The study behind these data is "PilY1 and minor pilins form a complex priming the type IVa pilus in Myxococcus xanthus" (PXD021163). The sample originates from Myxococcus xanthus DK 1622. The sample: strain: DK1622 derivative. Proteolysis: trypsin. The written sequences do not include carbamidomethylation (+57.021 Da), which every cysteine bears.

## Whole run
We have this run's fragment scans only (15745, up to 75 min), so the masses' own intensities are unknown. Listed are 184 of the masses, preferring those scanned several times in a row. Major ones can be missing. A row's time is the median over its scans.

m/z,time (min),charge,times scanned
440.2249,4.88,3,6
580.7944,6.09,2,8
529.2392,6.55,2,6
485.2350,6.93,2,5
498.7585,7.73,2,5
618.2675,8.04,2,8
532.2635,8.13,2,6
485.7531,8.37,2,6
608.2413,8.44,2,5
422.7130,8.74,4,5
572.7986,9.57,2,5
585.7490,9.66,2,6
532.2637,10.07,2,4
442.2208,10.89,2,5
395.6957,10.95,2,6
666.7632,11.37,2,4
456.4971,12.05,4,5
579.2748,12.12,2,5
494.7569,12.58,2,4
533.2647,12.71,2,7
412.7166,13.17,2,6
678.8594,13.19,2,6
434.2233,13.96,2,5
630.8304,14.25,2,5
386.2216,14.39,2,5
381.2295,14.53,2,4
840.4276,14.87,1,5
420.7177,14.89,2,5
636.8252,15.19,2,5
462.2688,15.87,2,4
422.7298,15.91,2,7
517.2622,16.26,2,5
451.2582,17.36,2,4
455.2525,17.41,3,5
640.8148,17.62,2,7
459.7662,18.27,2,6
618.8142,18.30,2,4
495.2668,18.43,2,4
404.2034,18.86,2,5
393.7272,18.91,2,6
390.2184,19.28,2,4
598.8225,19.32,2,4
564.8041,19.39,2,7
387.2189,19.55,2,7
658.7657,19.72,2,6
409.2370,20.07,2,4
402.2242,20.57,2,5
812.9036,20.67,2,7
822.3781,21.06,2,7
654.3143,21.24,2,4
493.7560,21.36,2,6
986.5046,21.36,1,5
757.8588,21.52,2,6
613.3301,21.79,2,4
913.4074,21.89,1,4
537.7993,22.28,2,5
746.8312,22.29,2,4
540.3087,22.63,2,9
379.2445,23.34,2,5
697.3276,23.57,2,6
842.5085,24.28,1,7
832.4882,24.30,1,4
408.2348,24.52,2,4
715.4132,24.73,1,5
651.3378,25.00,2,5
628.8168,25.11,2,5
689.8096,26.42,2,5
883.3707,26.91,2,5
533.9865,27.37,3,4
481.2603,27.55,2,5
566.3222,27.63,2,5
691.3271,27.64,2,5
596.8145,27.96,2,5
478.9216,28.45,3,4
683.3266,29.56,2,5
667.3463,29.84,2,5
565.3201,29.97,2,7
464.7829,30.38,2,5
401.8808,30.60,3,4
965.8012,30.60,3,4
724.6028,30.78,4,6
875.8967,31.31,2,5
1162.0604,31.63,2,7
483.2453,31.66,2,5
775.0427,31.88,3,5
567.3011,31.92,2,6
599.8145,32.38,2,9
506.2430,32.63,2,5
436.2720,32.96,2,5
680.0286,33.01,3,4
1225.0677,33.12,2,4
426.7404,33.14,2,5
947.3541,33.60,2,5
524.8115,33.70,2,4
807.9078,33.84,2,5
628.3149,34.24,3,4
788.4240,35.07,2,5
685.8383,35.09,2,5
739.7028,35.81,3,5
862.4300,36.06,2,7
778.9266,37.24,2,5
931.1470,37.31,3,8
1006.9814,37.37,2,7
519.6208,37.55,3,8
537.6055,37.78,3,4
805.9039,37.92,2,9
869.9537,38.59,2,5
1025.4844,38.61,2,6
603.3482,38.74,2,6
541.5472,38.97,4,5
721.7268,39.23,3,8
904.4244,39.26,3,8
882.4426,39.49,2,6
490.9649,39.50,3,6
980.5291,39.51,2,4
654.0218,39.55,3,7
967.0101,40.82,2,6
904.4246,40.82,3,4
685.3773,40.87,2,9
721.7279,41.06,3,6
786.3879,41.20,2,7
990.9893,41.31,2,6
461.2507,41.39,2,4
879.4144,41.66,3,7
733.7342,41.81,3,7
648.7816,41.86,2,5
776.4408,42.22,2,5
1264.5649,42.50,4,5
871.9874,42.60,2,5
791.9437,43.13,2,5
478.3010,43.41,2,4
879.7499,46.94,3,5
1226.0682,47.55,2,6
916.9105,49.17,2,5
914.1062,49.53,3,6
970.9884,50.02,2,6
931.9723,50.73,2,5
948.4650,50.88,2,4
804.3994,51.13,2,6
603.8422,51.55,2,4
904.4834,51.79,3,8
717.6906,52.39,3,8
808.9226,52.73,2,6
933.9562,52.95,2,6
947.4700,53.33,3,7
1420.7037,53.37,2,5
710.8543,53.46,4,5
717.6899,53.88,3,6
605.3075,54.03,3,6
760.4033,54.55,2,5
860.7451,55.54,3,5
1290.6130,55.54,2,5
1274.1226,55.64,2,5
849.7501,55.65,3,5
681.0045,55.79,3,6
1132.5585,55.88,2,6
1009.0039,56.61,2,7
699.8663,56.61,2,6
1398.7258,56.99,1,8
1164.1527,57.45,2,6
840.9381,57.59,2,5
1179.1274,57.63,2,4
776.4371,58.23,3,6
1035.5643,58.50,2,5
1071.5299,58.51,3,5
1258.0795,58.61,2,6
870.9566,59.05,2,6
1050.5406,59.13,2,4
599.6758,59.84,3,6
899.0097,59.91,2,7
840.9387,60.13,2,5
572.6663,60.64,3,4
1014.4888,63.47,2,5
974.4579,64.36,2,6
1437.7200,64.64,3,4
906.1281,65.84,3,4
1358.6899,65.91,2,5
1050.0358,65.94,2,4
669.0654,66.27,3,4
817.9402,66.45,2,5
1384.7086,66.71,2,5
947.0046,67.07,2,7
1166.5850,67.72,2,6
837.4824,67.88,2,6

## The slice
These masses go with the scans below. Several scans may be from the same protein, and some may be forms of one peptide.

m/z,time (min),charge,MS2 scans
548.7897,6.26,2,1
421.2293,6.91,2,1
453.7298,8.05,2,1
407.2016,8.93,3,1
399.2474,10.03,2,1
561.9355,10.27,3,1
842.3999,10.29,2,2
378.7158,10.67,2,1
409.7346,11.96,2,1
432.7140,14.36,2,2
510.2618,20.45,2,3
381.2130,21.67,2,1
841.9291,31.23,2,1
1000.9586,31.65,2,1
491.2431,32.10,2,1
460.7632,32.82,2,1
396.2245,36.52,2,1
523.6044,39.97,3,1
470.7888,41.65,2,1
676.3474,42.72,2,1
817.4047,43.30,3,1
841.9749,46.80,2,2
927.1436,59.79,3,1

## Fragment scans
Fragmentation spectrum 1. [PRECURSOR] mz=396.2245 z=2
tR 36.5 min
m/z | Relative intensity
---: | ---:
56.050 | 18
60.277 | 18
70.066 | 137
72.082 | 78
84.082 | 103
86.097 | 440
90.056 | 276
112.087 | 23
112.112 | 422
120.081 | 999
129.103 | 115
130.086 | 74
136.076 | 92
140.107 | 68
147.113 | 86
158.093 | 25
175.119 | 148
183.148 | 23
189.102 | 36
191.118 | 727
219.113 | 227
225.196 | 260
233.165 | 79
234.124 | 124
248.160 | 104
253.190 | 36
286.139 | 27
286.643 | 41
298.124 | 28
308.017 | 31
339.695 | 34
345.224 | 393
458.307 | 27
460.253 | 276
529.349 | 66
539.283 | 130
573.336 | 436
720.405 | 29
What it could be:
1. AFLDGLR, probability 0.85
2. AFLDVAR, probability 0.05
More than one peptide fits the precursor and some of the fragments.
Fragment ions (first sequence): 120.081 = imm(F), 191.118 = a2, 86.097 = imm(L/I), 573.336 = y5, 345.224 = y3, 460.253 = y4, 219.113 = b2, 175.119 = y1, 720.405 = y6, 286.139 = LDG internal, 158.093 = y1-NH3, 112.087 = imm(R-NH3)

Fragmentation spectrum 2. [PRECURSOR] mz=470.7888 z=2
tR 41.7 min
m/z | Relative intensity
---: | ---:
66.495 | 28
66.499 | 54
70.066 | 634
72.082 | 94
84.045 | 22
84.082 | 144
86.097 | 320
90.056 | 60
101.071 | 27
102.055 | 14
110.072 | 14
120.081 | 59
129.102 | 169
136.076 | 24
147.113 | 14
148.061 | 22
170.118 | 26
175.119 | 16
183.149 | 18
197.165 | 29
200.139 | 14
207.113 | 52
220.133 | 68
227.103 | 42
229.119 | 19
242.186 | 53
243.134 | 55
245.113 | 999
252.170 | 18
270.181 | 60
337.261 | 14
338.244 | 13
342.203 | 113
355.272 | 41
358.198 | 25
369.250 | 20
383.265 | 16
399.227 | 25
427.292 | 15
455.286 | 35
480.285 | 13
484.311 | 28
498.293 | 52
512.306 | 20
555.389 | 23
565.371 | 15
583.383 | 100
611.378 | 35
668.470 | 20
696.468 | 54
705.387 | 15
What it could be:
1. IKLEVLPE, probability 0.99
Fragment ions: 245.113 = y2, 70.066 = imm(P), 86.097 = imm(L/I), 84.082 = imm(K-NH3), 342.203 = LEV internal, 583.383 = b5, 72.082 = imm(V), 243.134 = LE internal, 696.468 = b6, 242.186 = b2, 227.103 = y2-H2O, 355.272 = b3, 455.286 = LEVL internal, 484.311 = b4, 358.198 = y3, 555.389 = a5, 148.061 = y1, 84.045 = imm(E-H2O), 668.470 = a6, 229.119 = EV internal, 565.371 = b5-H2O, 102.055 = imm(E), 337.261 = b3-H2O, 338.244 = b3-NH3

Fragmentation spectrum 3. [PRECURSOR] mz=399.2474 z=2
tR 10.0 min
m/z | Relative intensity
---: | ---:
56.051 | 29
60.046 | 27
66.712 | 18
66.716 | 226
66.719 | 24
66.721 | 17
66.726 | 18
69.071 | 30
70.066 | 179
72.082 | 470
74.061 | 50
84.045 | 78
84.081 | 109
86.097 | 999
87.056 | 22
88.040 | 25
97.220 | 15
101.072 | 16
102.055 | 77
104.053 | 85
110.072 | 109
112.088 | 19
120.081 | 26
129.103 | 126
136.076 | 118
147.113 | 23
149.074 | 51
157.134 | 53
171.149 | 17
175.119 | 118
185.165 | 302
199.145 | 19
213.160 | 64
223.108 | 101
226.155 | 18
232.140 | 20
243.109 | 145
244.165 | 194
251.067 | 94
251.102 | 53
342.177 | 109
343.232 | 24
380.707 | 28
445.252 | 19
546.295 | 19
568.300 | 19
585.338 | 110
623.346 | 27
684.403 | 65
What it could be:
1. IVNQVPK, probability 0.99
Fragment ions: 86.097 = imm(L/I), 72.082 = imm(V), 185.165 = a2, 244.165 = y2, 70.066 = imm(P), 243.109 = NQ internal, 129.103 = y1-H2O, 585.338 = y5, 342.177 = VNQ internal, 84.081 = imm(K-NH3), 84.045 = imm(Q-NH3), 684.403 = y6, 213.160 = b2, 343.232 = y3, 147.113 = y1, 87.056 = imm(N), 226.155 = y2-H2O, 101.072 = imm(Q)

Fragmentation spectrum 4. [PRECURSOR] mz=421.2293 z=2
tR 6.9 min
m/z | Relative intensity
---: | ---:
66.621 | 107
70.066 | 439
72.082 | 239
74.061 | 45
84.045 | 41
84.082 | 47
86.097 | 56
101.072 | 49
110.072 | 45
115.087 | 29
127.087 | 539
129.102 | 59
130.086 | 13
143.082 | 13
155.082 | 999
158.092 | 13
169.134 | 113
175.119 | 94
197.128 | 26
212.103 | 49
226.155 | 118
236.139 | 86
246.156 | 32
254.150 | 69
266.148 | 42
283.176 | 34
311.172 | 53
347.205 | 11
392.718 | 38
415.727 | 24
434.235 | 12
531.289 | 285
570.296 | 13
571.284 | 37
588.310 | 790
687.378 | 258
What it could be:
1. GPVGPSTAR, probability 0.99
Fragment ions: 155.082 = b2, 588.310 = y6, 127.087 = a2, 70.066 = imm(P), 531.289 = y5, 687.378 = y7, 72.082 = imm(V), 226.155 = a3, 169.134 = PV-CO internal, 175.119 = y1, 236.139 = b3-H2O, 254.150 = b3, 311.172 = b4, 74.061 = imm(T), 266.148 = y5²⁺, 392.718 = y8²⁺, 571.284 = y6-NH3, 283.176 = a4, 246.156 = y2, 197.128 = PV internal, 158.092 = y1-NH3, 570.296 = y6-H2O, 434.235 = y4, 347.205 = y3

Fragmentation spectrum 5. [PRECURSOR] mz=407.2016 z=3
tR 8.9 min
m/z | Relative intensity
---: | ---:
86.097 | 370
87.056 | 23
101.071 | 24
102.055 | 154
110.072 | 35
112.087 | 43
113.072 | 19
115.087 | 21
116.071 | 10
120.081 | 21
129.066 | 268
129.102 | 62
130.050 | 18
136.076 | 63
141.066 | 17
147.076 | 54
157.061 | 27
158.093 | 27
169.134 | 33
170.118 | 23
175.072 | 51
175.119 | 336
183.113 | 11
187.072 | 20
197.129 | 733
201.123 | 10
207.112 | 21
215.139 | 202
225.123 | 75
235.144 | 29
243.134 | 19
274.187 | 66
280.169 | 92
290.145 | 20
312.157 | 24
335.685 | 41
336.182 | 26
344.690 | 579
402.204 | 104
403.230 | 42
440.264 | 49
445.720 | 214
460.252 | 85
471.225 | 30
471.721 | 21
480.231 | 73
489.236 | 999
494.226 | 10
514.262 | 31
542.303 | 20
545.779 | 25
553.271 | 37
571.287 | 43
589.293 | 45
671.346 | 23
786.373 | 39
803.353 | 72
What it could be:
1. EISSDERLDR, probability 0.99
Fragment ions: 489.236 = y8²⁺, 344.690 = y5²⁺, 86.097 = imm(L/I), 175.119 = y1, 445.720 = y7²⁺, 215.139 = a2, 102.055 = a1, 402.204 = y6²⁺, 280.169 = y4²⁺, 225.123 = b2-H2O, 480.231 = y8-H2O²⁺, 147.076 = SS-CO internal, 175.072 = SS internal, 112.087 = imm(R-NH3), 403.230 = y3, 335.685 = y5-H2O²⁺, 786.373 = y6-NH3, 514.262 = DERL internal, 158.093 = y1-NH3, 157.061 = SS-H2O internal, 545.779 = y9²⁺, 312.157 = b3-H2O, 671.346 = y5-NH3, 542.303 = y4-NH3, 290.145 = y2, 243.134 = b2, 183.113 = IS-H2O internal, 201.123 = IS internal

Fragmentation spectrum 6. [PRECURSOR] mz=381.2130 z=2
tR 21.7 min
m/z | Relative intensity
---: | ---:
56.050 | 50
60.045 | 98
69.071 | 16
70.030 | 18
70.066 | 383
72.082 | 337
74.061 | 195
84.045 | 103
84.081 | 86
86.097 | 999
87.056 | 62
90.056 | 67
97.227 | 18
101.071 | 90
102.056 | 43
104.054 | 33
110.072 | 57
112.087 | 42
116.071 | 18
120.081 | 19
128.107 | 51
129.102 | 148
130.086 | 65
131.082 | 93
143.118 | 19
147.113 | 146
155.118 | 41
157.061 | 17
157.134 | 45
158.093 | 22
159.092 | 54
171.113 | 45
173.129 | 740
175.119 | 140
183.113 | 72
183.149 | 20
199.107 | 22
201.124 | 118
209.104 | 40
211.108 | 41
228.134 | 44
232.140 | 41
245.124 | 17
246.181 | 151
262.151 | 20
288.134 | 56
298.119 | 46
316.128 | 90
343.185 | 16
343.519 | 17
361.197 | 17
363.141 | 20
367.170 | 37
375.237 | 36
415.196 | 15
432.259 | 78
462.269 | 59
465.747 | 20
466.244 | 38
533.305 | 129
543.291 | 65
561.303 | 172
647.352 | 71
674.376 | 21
What it could be:
1. SLDALSR, probability 0.90
2. SLESVAR, probability 0.05
More than one peptide fits the precursor and some of the fragments.
Fragment ions (first sequence): 86.097 = imm(L/I), 173.129 = a2, 561.303 = y5, 175.119 = y1, 201.124 = b2, 60.045 = a1, 183.113 = b2-H2O, 543.291 = y5-H2O, 112.087 = imm(R-NH3), 375.237 = y3, 158.093 = y1-NH3, 674.376 = y6, 262.151 = y2, 245.124 = y2-NH3

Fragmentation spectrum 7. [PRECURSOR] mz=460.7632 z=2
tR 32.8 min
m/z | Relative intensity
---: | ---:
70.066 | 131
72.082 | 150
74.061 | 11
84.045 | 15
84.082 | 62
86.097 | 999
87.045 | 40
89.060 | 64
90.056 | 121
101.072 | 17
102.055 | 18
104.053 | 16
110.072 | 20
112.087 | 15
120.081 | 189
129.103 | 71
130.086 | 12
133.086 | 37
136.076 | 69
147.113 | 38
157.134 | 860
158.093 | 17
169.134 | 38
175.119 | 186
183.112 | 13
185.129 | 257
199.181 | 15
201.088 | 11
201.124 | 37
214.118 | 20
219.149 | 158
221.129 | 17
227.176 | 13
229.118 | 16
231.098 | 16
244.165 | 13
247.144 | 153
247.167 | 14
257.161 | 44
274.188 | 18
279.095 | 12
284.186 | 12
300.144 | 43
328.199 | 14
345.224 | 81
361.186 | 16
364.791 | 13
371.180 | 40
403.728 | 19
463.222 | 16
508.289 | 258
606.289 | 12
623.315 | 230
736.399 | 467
What it could be:
1. AILDYAVR, probability 0.99
Fragment ions: 86.097 = imm(L/I), 157.134 = a2, 736.399 = y6, 508.289 = y4, 185.129 = b2, 623.315 = y5, 175.119 = y1, 72.082 = imm(V), 345.224 = y3, 136.076 = imm(Y), 257.161 = y2-NH3, 201.124 = LD-CO internal, 274.188 = y2, 158.093 = y1-NH3, 229.118 = LD internal, 463.222 = LDYA internal, 112.087 = imm(R-NH3), 199.181 = IL-CO internal, 328.199 = y3-NH3, 227.176 = IL internal, 606.289 = y5-NH3

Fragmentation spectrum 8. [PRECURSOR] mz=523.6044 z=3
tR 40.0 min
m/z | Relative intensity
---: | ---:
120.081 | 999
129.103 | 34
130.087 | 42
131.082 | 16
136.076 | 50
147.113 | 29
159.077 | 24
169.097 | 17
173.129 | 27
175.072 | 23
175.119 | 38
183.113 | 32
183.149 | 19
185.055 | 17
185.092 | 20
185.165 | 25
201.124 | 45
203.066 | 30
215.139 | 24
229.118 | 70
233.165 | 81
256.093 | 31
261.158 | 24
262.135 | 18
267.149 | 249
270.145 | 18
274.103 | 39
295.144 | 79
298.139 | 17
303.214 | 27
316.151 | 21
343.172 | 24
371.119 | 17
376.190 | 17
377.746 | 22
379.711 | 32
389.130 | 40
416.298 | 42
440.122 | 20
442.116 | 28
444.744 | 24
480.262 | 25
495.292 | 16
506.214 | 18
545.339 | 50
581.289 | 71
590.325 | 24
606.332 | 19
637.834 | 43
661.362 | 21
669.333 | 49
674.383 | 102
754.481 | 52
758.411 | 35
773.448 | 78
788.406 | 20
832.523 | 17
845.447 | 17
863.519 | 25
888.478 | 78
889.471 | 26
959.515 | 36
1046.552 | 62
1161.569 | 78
What it could be:
1. FFIDSADVEEIRK, probability 0.99
Fragment ions: 120.081 = imm(F), 267.149 = a2, 674.383 = y5, 233.165 = FI-CO internal, 295.144 = b2, 1161.569 = y10, 888.478 = y7, 773.448 = y6, 581.289 = y10²⁺, 229.118 = ID internal, 1046.552 = y9, 545.339 = y4, 201.124 = ID-CO internal, 637.834 = y11²⁺, 130.087 = y1-NH3, 416.298 = y3, 389.130 = DSAD internal, 274.103 = DSA internal, 959.515 = y8, 129.103 = y1-H2O, 256.093 = DSA-H2O internal, 203.066 = DS internal, 147.113 = y1, 303.214 = y2, 480.262 = y8²⁺, 261.158 = FI internal, 444.744 = y7²⁺, 159.077 = SA internal, 175.072 = DS-CO internal, 316.151 = IDS internal, 185.055 = DS-H2O internal, 376.190 = FID internal, 298.139 = IDS-H2O internal, 131.082 = SA-CO internal

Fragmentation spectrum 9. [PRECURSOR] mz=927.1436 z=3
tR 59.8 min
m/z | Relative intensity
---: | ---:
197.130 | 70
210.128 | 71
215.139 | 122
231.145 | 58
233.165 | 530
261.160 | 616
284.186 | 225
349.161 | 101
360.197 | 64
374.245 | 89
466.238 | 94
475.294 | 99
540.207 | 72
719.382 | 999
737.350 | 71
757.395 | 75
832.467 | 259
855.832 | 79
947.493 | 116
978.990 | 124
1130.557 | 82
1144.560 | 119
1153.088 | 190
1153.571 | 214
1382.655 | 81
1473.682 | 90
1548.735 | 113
What it could be:
1. FLLTPGGHPPTLPFENNDLPGVYAGR, probability 0.90
Fragment ions: 719.382 = y7, 261.160 = b2, 233.165 = a2, 832.467 = y8, 1153.088 = y22²⁺, 978.990 = y18²⁺, 215.139 = LT internal, 1144.560 = y22-NH3²⁺, 947.493 = y9, 1548.735 = y14, 349.161 = PGGH internal, 475.294 = b4, 466.238 = y4, 374.245 = b3, 197.130 = LT-H2O internal, 360.197 = y7²⁺

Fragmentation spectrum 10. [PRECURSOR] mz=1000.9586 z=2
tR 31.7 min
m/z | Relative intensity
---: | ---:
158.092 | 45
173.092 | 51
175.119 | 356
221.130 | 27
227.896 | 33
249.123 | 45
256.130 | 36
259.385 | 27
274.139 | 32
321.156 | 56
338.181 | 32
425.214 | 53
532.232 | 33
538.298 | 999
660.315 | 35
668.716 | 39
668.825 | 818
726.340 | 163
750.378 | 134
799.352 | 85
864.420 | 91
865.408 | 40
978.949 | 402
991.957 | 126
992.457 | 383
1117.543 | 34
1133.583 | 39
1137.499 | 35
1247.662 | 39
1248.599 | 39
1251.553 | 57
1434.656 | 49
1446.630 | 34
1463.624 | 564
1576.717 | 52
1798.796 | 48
What it could be:
1. TATFEDAMNRNPDLSYR, probability 0.99
Fragment ions: 538.298 = y4, 668.825 = y11²⁺, 1463.624 = b13, 175.119 = y1, 726.340 = y12²⁺, 750.378 = y6, 991.957 = precursor-H2O²⁺, 864.420 = y7, 1251.553 = b11, 321.156 = y2-NH3, 425.214 = y3, 1576.717 = b14, 173.092 = b2, 1434.656 = y12-NH3, 249.123 = TF internal, 158.092 = y1-NH3, 256.130 = b3-H2O, 660.315 = y11-NH3²⁺, 1137.499 = b10, 1117.543 = y9-NH3, 338.181 = y2, 274.139 = b3, 221.130 = TF-CO internal

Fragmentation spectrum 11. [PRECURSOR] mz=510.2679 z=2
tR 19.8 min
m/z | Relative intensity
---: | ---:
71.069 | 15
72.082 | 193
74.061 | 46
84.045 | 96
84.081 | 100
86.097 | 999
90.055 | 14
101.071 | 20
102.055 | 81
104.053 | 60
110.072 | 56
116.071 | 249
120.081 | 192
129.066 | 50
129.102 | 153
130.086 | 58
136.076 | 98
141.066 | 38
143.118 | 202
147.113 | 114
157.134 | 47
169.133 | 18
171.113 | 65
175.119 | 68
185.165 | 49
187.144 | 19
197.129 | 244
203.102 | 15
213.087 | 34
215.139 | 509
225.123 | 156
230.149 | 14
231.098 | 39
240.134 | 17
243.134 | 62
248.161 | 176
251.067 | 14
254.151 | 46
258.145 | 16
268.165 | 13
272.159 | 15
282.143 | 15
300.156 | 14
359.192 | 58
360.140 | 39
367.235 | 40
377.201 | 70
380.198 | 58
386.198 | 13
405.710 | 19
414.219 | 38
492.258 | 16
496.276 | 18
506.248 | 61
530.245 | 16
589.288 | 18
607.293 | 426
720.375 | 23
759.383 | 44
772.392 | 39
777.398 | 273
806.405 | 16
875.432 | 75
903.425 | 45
What it could be:
1. ELGLTEETK, probability 0.99
Fragment ions: 86.097 = imm(L/I), 215.139 = a2, 607.293 = y5, 777.398 = y7, 143.118 = LG-CO internal, 248.161 = y2, 225.123 = b2-H2O, 129.102 = y1-H2O, 147.113 = y1, 84.081 = imm(K-NH3), 84.045 = imm(E-H2O), 102.055 = a1, 377.201 = y3, 171.113 = LG internal, 243.134 = b2, 506.248 = y4, 380.198 = y7-H2O²⁺, 130.086 = y1-NH3, 359.192 = y3-H2O, 74.061 = imm(T), 759.383 = y7-H2O, 231.098 = TE internal, 360.140 = TEE internal, 213.087 = TE-H2O internal, 720.375 = y6, 496.276 = b5-H2O, 589.288 = y5-H2O, 272.159 = a3, 203.102 = TE-CO internal, 282.143 = b3-H2O, 300.156 = b3, 230.149 = y2-H2O

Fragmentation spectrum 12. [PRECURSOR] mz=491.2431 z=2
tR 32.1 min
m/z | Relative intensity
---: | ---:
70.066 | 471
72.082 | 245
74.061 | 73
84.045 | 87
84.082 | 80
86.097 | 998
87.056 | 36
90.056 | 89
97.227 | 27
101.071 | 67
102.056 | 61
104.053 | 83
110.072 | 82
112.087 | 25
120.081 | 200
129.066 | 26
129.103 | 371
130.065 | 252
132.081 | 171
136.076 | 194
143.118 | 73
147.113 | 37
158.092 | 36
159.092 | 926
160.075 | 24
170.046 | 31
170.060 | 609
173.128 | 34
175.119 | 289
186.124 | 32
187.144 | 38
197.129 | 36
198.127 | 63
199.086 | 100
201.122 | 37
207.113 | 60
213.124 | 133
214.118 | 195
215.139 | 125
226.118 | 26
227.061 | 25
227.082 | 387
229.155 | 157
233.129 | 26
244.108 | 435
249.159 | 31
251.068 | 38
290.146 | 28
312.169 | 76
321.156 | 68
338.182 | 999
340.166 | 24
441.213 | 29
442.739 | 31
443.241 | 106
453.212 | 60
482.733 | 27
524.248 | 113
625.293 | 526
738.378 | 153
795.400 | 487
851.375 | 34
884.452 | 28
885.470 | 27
What it could be:
1. WGITADYR, probability 0.99
Fragment ions: 338.182 = y2, 86.097 = imm(L/I), 159.092 = imm(W), 625.293 = y5, 795.400 = y7, 244.108 = b2, 175.119 = y1, 136.076 = imm(Y), 738.378 = y6, 215.139 = IT internal, 524.248 = y4, 74.061 = imm(T), 321.156 = y2-NH3, 453.212 = y3, 187.144 = IT-CO internal, 158.092 = y1-NH3, 197.129 = IT-H2O internal, 482.733 = precursor-NH3²⁺, 112.087 = imm(R-NH3)

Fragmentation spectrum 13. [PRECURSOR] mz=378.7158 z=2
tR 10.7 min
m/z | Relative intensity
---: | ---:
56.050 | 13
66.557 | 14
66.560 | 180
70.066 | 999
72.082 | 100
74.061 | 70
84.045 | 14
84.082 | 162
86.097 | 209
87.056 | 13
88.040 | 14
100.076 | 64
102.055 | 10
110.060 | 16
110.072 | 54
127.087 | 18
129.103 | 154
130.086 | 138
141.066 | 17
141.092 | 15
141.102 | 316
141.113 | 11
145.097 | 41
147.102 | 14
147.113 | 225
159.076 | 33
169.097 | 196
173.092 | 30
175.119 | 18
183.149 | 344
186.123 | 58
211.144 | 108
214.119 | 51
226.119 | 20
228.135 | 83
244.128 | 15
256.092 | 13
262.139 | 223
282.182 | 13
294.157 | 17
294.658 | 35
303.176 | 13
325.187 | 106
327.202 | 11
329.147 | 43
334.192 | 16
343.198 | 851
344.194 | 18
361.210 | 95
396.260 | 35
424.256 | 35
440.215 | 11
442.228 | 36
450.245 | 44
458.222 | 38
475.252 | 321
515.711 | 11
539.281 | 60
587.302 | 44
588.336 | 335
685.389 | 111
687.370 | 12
What it could be:
1. APINVDK, probability 0.99
Fragment ions: 70.066 = imm(P), 343.198 = y6²⁺, 183.149 = PI-CO internal, 588.336 = y5, 475.252 = y4, 141.102 = a2, 147.113 = y1, 262.139 = y2, 86.097 = imm(L/I), 169.097 = b2, 84.082 = imm(K-NH3), 129.103 = y1-H2O, 130.086 = y1-NH3, 685.389 = y6, 211.144 = PI internal, 325.187 = PIN internal, 72.082 = imm(V), 361.210 = y3, 228.135 = IN internal, 539.281 = PINVD internal, 186.123 = NV-CO internal, 214.119 = NV internal, 329.147 = NVD internal, 458.222 = y4-NH3, 442.228 = INVD internal, 424.256 = PINV internal, 334.192 = y6-H2O²⁺, 244.128 = y2-H2O, 88.040 = imm(D), 282.182 = b3, 87.056 = imm(N), 327.202 = INV internal

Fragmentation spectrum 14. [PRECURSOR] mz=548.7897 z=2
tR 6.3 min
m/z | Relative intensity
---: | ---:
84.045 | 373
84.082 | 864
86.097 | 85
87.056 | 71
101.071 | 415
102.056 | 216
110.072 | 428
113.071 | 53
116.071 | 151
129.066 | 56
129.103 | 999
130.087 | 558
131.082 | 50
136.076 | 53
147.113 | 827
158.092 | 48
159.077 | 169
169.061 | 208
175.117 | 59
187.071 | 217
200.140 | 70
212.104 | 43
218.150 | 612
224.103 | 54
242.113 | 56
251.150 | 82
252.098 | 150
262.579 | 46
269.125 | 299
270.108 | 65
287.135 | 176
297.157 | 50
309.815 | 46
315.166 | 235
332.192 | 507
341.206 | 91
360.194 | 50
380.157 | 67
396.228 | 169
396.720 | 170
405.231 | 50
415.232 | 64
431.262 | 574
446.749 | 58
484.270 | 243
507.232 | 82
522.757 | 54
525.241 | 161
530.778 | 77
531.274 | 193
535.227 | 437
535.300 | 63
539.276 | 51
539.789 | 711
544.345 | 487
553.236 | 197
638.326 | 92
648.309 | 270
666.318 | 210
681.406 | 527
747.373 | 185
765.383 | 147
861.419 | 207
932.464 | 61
What it could be:
1. EGTQHLVNAK, probability 0.99
Fragment ions: 129.103 = y1-H2O, 84.082 = imm(K-NH3), 147.113 = y1, 539.789 = precursor-H2O²⁺, 218.150 = y2, 431.262 = y4, 130.087 = y1-NH3, 681.406 = y6, 332.192 = y3, 544.345 = y5, 535.227 = b5-H2O, 110.072 = imm(H), 101.071 = imm(Q), 84.045 = imm(E-H2O), 269.125 = GTQ-H2O internal, 648.309 = b6-H2O, 484.270 = y9²⁺, 315.166 = y3-NH3, 187.071 = b2, 102.056 = a1, 666.318 = b6, 169.061 = b2-H2O, 861.419 = b8-H2O, 553.236 = b5, 747.373 = b7-H2O, 287.135 = GTQ internal, 396.720 = y7-NH3²⁺, 159.077 = a2, 525.241 = a5, 765.383 = b7, 638.326 = a6, 341.206 = y6²⁺, 86.097 = imm(L/I), 251.150 = HL internal, 87.056 = imm(N), 200.140 = y2-H2O, 270.108 = b3-H2O, 932.464 = b9-H2O, 446.749 = y8-H2O²⁺, 405.231 = y7²⁺

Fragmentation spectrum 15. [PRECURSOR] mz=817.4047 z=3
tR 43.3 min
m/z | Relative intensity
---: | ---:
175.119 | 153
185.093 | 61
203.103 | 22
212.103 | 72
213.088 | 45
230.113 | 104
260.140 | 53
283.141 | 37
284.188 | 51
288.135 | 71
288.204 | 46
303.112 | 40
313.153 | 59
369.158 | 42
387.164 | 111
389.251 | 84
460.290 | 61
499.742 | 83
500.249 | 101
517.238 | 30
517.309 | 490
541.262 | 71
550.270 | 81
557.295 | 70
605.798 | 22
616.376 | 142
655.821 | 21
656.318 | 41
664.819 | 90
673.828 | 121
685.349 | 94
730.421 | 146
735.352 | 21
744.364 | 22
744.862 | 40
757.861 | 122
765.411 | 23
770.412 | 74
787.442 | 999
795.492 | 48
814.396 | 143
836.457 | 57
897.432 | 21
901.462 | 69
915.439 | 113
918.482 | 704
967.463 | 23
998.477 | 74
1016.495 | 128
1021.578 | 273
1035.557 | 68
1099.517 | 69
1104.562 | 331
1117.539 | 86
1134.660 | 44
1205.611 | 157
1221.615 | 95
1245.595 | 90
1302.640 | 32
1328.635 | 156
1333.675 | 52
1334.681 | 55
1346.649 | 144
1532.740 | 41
What it could be:
1. KGEELQETTTQTWMGNVGATLR, probability 0.99
Fragment ions: 787.442 = y8, 918.482 = y9, 517.309 = y5, 1104.562 = y10, 1205.611 = y11, 1328.635 = b12-H2O, 175.119 = y1, 730.421 = y7, 1346.649 = b12, 814.396 = b7, 616.376 = y6, 1016.495 = b9, 757.861 = b13-H2O²⁺, 673.828 = b12²⁺, 915.439 = b8, 230.113 = TQ internal, 685.349 = b6, 1245.595 = b11, 664.819 = b12-H2O²⁺, 1117.539 = b10, 389.251 = y3, 499.742 = b9-H2O²⁺, 550.270 = b10-H2O²⁺, 998.477 = b9-H2O, 770.412 = y8-NH3, 212.103 = TQ-H2O internal, 288.135 = TW internal, 557.295 = b5, 1099.517 = b10-H2O, 901.462 = y9-NH3, 185.093 = TT-H2O internal, 460.290 = y4, 1334.681 = y12 13C, 260.140 = TW-CO internal, 1333.675 = y12, 288.204 = y2, 1532.740 = b13, 303.112 = MGN internal, 517.238 = TQTW internal, 967.463 = b17²⁺, 203.103 = TT internal, 897.432 = b8-H2O

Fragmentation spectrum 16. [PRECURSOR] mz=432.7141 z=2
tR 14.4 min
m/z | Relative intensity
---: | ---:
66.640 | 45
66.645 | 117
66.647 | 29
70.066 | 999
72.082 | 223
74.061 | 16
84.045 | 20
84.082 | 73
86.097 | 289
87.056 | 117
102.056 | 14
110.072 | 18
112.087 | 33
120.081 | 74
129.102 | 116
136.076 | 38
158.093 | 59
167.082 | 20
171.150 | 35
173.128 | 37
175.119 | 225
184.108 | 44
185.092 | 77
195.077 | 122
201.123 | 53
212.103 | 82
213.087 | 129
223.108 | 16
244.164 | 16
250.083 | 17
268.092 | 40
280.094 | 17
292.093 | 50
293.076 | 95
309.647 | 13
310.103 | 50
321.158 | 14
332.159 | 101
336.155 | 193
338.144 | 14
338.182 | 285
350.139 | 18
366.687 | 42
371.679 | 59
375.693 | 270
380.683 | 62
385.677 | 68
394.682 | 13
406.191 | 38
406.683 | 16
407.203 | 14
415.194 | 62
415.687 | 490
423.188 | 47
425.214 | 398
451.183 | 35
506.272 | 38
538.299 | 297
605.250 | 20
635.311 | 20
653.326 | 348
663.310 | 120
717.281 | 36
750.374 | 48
Compared with scan 10, the neutral mass is about 1136.49 Da lighter. Shared peaks include scan 10's y1, y2, y3, y4 and y6.
What it could be:
1. NPDLSYR, probability 0.99
Fragment ions: 70.066 = imm(P), 425.214 = y3, 653.326 = y5, 538.299 = y4, 86.097 = imm(L/I), 338.182 = y2, 375.693 = y6²⁺, 175.119 = y1, 213.087 = PD internal, 195.077 = b2-NH3, 87.056 = a1, 212.103 = b2, 185.092 = PD-CO internal, 158.093 = y1-NH3, 201.123 = LS internal, 310.103 = b3-NH3, 750.374 = y6, 423.188 = b4-NH3, 184.108 = a2, 366.687 = y6-H2O²⁺, 136.076 = imm(Y), 173.128 = LS-CO internal, 112.087 = imm(R-NH3), 635.311 = y5-H2O, 321.158 = y2-NH3, 407.203 = y3-H2O

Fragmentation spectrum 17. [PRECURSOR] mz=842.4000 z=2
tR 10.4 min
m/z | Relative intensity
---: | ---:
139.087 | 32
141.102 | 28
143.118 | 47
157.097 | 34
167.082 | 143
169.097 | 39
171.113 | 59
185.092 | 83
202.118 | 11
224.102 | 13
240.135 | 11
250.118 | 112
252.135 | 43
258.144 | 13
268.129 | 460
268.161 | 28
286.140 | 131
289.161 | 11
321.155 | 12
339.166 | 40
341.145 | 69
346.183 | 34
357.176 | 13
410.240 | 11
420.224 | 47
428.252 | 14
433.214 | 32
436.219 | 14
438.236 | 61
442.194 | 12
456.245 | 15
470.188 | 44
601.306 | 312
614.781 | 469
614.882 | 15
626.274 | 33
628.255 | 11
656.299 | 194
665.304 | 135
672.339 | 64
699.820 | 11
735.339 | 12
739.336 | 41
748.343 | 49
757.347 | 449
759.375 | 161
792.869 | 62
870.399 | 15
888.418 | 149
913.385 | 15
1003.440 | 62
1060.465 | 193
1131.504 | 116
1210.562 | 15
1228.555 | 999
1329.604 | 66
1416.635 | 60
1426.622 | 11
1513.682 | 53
What it could be:
1. VAPSTPAGDESAPASGGGR, probability 0.99
Fragment ions: 1228.555 = y14, 614.781 = y14²⁺, 268.129 = PST-H2O internal, 757.347 = y17²⁺, 601.306 = y7, 656.299 = y15-H2O²⁺, 1060.465 = y12, 759.375 = y9, 888.418 = y10, 167.082 = PS-H2O internal, 665.304 = y15²⁺, 286.140 = PST internal, 1131.504 = y13, 185.092 = PS internal, 341.145 = PAGD internal, 1329.604 = y15, 672.339 = y8, 792.869 = y18²⁺, 1003.440 = y11, 438.236 = b5-H2O, 1416.635 = y16, 171.113 = b2, 1513.682 = y17, 748.343 = y17-H2O²⁺, 143.118 = a2, 470.188 = PAGDE internal, 169.097 = AP internal, 346.183 = y4, 157.097 = PS-CO internal, 433.214 = y5, 141.102 = AP-CO internal, 870.399 = y10-H2O, 456.245 = b5, 428.252 = a5, 357.176 = APST internal, 699.820 = y16-H2O²⁺, 289.161 = y3, 240.135 = APA internal

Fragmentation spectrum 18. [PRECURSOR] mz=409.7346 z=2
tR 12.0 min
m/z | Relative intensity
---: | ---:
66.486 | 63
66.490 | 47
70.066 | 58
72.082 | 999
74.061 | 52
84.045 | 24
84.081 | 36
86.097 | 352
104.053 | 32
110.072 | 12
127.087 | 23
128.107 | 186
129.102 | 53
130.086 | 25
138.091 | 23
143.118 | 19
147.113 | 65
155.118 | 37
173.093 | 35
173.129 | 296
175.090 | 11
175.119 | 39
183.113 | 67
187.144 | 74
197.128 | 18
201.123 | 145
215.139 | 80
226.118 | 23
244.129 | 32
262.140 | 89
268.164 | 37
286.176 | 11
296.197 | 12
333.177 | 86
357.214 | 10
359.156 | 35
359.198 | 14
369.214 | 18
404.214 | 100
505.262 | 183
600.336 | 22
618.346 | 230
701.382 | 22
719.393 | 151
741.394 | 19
What it could be:
1. VTLTAADK, probability 0.99
Fragment ions: 72.082 = imm(V), 86.097 = imm(L/I), 173.129 = a2, 618.346 = y6, 505.262 = y5, 719.393 = y7, 201.123 = b2, 404.214 = y4, 262.140 = y2, 333.177 = y3, 215.139 = TL internal, 187.144 = TL-CO internal, 183.113 = b2-H2O, 147.113 = y1, 129.102 = y1-H2O, 74.061 = imm(T), 268.164 = LTA-H2O internal, 84.081 = imm(K-NH3), 173.093 = TA internal, 359.156 = TAAD internal, 244.129 = y2-H2O, 130.086 = y1-NH3, 600.336 = y6-H2O, 701.382 = y7-H2O, 197.128 = TL-H2O internal, 296.197 = b3-H2O, 286.176 = LTA internal, 357.214 = LTAA internal

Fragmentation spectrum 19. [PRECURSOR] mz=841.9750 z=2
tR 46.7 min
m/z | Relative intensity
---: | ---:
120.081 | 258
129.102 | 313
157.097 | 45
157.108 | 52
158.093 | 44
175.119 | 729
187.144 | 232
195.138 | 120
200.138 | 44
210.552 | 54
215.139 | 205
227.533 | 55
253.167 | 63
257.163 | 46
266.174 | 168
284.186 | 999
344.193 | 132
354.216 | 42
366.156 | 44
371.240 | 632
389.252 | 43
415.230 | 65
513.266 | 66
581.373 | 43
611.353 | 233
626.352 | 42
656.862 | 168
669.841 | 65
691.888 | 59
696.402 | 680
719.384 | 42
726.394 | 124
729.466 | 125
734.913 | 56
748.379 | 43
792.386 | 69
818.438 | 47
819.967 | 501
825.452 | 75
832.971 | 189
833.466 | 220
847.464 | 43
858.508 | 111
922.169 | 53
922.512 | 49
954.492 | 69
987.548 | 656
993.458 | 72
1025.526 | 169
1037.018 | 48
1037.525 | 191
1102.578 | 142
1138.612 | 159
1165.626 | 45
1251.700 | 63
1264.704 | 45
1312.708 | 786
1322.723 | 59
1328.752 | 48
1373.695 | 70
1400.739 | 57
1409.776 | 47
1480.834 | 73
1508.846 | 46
What it could be:
1. TLRPLDEEAILASVR, probability 0.99
Fragment ions: 1312.708 = y12, 175.119 = y1, 696.402 = b6, 987.548 = y9, 371.240 = b3, 187.144 = a2, 833.466 = precursor-NH3²⁺, 215.139 = b2, 832.971 = precursor-H2O²⁺, 1025.526 = b9, 656.862 = y12²⁺, 1138.612 = b10, 1102.578 = y10, 344.193 = y3-NH3, 729.466 = y7, 726.394 = y13-NH3²⁺, 858.508 = y8, 825.452 = b7, 1480.834 = a14, 954.492 = b8, 513.266 = b9²⁺, 415.230 = y4-NH3, 1251.700 = b11, 1322.723 = b12, 734.913 = y13²⁺, 157.108 = y1-H2O, 1409.776 = b13, 257.163 = y2-NH3, 1508.846 = b14, 158.093 = y1-NH3, 581.373 = b5, 626.352 = b11²⁺, 354.216 = b3-NH3

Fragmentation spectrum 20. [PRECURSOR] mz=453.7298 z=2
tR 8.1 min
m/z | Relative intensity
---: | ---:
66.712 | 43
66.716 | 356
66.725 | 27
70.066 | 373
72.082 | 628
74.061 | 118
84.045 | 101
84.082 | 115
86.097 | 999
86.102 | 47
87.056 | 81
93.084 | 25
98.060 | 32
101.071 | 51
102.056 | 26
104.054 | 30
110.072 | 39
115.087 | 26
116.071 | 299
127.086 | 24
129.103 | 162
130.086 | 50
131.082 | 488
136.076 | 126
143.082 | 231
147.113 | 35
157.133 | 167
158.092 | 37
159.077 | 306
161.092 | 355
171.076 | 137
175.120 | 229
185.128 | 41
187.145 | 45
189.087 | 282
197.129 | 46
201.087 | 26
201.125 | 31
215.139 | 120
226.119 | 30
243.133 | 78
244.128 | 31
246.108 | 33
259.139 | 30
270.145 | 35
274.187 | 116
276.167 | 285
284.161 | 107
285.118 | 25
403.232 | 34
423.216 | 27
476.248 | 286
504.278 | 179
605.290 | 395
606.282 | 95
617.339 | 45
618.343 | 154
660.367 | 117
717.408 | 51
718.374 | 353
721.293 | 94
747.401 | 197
What it could be:
1. STLEDVSR, probability 0.98
Fragment ions: 86.097 = imm(L/I), 72.082 = imm(V), 605.290 = y5, 161.092 = a2, 718.374 = y6, 476.248 = y4, 189.087 = b2, 175.120 = y1, 171.076 = b2-H2O, 215.139 = TL internal, 74.061 = imm(T), 284.161 = b3-H2O, 84.045 = imm(E-H2O), 243.133 = LE internal, 197.129 = TL-H2O internal, 187.145 = TL-CO internal, 158.092 = y1-NH3, 102.056 = imm(E)

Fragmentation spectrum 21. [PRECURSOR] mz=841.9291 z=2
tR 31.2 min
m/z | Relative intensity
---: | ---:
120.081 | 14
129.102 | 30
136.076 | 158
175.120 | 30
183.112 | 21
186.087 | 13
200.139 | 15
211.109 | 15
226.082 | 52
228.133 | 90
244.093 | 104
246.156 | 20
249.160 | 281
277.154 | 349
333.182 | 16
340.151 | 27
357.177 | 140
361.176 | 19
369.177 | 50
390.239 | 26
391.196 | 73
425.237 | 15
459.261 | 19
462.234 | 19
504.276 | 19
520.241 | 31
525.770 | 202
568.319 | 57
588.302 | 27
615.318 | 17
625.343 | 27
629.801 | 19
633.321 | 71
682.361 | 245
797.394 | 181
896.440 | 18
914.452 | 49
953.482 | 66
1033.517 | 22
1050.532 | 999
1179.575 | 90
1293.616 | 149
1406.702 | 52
What it could be:
1. LYLNEPGVDGGPPQAR, probability 0.99
Fragment ions: 1050.532 = y11, 277.154 = b2, 249.160 = a2, 682.361 = y7, 525.770 = y11²⁺, 797.394 = y8, 136.076 = imm(Y), 1293.616 = y13, 357.177 = LNE internal, 244.093 = NE internal, 1179.575 = y12, 228.133 = LN internal, 391.196 = YLN internal, 633.321 = b5, 953.482 = y10, 568.319 = y5, 1406.702 = y14, 226.082 = NE-H2O internal, 369.177 = PGVD internal, 520.241 = YLNE internal, 175.120 = y1, 625.343 = y6, 390.239 = b3, 1033.517 = y11-NH3, 246.156 = y2, 504.276 = b4, 615.318 = b5-H2O, 200.139 = LN-CO internal

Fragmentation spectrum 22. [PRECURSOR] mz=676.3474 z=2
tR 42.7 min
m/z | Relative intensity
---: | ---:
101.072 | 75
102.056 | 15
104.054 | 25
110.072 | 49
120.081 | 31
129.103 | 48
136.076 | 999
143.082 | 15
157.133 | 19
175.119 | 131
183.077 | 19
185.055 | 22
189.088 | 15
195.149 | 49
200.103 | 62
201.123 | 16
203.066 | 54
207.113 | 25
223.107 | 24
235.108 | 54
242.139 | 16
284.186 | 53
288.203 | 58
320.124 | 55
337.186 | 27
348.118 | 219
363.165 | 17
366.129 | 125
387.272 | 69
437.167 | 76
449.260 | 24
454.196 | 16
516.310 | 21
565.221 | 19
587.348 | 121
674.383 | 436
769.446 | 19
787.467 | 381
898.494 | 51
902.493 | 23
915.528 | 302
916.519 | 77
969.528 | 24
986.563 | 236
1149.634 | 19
What it could be:
1. DSYAQLSAEVLR, probability 0.99
Fragment ions: 136.076 = imm(Y), 674.383 = y6, 787.467 = y7, 915.528 = y8, 986.563 = y9, 348.118 = b3-H2O, 175.119 = y1, 366.129 = b3, 587.348 = y5, 437.167 = b4, 101.072 = imm(Q), 387.272 = y3, 200.103 = AQ internal, 288.203 = y2, 235.108 = YA internal, 203.066 = b2, 898.494 = y8-NH3, 207.113 = YA-CO internal, 969.528 = y9-NH3, 449.260 = y8-H2O²⁺, 185.055 = b2-H2O, 516.310 = y4, 565.221 = b5, 1149.634 = y10, 363.165 = YAQ internal, 201.123 = LS internal, 102.056 = imm(E)

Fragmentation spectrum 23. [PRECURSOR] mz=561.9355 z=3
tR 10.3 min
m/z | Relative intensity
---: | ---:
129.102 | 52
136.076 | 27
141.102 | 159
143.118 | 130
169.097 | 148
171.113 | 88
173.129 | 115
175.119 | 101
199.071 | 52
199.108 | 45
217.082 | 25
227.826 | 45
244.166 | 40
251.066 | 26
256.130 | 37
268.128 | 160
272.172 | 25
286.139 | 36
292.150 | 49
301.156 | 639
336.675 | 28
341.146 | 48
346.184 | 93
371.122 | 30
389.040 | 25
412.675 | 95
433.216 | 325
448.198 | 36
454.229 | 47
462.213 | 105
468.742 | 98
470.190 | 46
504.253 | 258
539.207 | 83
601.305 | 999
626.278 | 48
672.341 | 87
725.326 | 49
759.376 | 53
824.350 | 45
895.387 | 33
Same neutral mass as scan 17, in a different charge state and at about the same time. Shared peaks include scan 17's b2, y4, y5, y7, y8 and y9.
What it could be:
1. VAPSTPAGDESAPASGGGR, probability 0.90
Fragment ions: 601.305 = y7, 301.156 = y7²⁺, 433.216 = y5, 504.253 = y6, 268.128 = PST-H2O internal, 141.102 = AP-CO internal, 169.097 = AP internal, 143.118 = a2, 175.119 = y1, 346.184 = y4, 171.113 = b2, 672.341 = y8, 759.376 = y9, 199.071 = ES-H2O internal, 292.150 = y7-H2O²⁺, 341.146 = PAGD internal, 454.229 = PSTPA internal, 470.190 = PAGDE internal, 199.108 = TP internal, 256.130 = APS internal, 286.139 = PST internal, 336.675 = y8²⁺, 217.082 = ES internal

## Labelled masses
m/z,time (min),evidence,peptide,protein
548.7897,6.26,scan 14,EGTQHLVNAK,Uncharacterized protein (Q1D5W5)
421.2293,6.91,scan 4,GPVGPSTAR,Outer membrane protein beta-barrel domain-containing protein (Q1D569)
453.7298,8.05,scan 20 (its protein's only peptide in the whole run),STLEDVSR,"ABC transporter, permease protein (Q1CXI9) (rests on one peptide)"
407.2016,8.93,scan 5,EISSDERLDR,Uncharacterized protein (Q1D5W5)
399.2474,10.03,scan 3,IVNQVPK,nadA
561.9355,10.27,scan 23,VAPSTPAGDESAPASGGGR,Uncharacterized protein (Q1D5W5)
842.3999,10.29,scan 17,VAPSTPAGDESAPASGGGR,Uncharacterized protein (Q1D5W5)
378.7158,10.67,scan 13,APINVDK,Type VI secretion system-associated protein (Q1D305)
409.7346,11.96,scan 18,VTLTAADK,Type VI secretion system-associated protein (Q1D305)
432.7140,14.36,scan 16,NPDLSYR,Uncharacterized protein (Q1D5W5)
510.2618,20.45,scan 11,ELGLTEETK,Type VI secretion system-associated protein (Q1D305)
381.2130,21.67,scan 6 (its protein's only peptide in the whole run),SLDALSR,Serine/threonine kinase family protein (Q1CYH1) (rests on one peptide)
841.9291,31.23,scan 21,LYLNEPGVDGGPPQAR,Outer membrane protein beta-barrel domain-containing protein (Q1D569)
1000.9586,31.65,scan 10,TATFEDAMNRNPDLSYR,Uncharacterized protein (Q1D5W5)
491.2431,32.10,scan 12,WGITADYR,Outer membrane protein beta-barrel domain-containing protein (Q1D569)
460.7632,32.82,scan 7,AILDYAVR,nadA
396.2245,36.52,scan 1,AFLDGLR,Enoyl-CoA hydratase (A0A7Y4HFJ1)
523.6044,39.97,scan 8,FFIDSADVEEIRK,tal
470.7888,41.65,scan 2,IKLEVLPE,rplI
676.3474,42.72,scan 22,DSYAQLSAEVLR,Conserved domain protein (Q1D1I9)
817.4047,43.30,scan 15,KGEELQETTTQTWMGNVGATLR,Outer membrane protein beta-barrel domain-containing protein (Q1D569)
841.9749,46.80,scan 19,TLRPLDEEAILASVR,pdhB
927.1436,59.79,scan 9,FLLTPGGHPPTLPFENNDLPGVYAGR,Pyridine nucleotide-disulphide oxidoreductase (Q1D5D1)

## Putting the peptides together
- Scans 3 and 7: 2 peptides of Quinolinate synthase (nadA, Q1D951). These scans cover residues 136-142 and 218-225 of its 310 residues.
- Scans 4, 12, 15 and 21: 4 peptides of Outer membrane protein beta-barrel domain-containing protein (MXAN_4025, Q1D569). These scans cover residues 136-151, 196-217, 222-229 and 235-243 of its 274 residues.
- Scans 5, 10, 14, 16, 17 and 23: 5 peptides of Uncharacterized protein (MXAN_3776, Q1D5W5). These scans cover residues 30-39, 95-121 and 193-211 of its 215 residues.
- Scans 11, 13 and 18: 3 peptides of Type VI secretion system-associated protein (MXAN_4807, Q1D305). These scans cover residues 53-59, 73-80 and 156-164 of its 164 residues.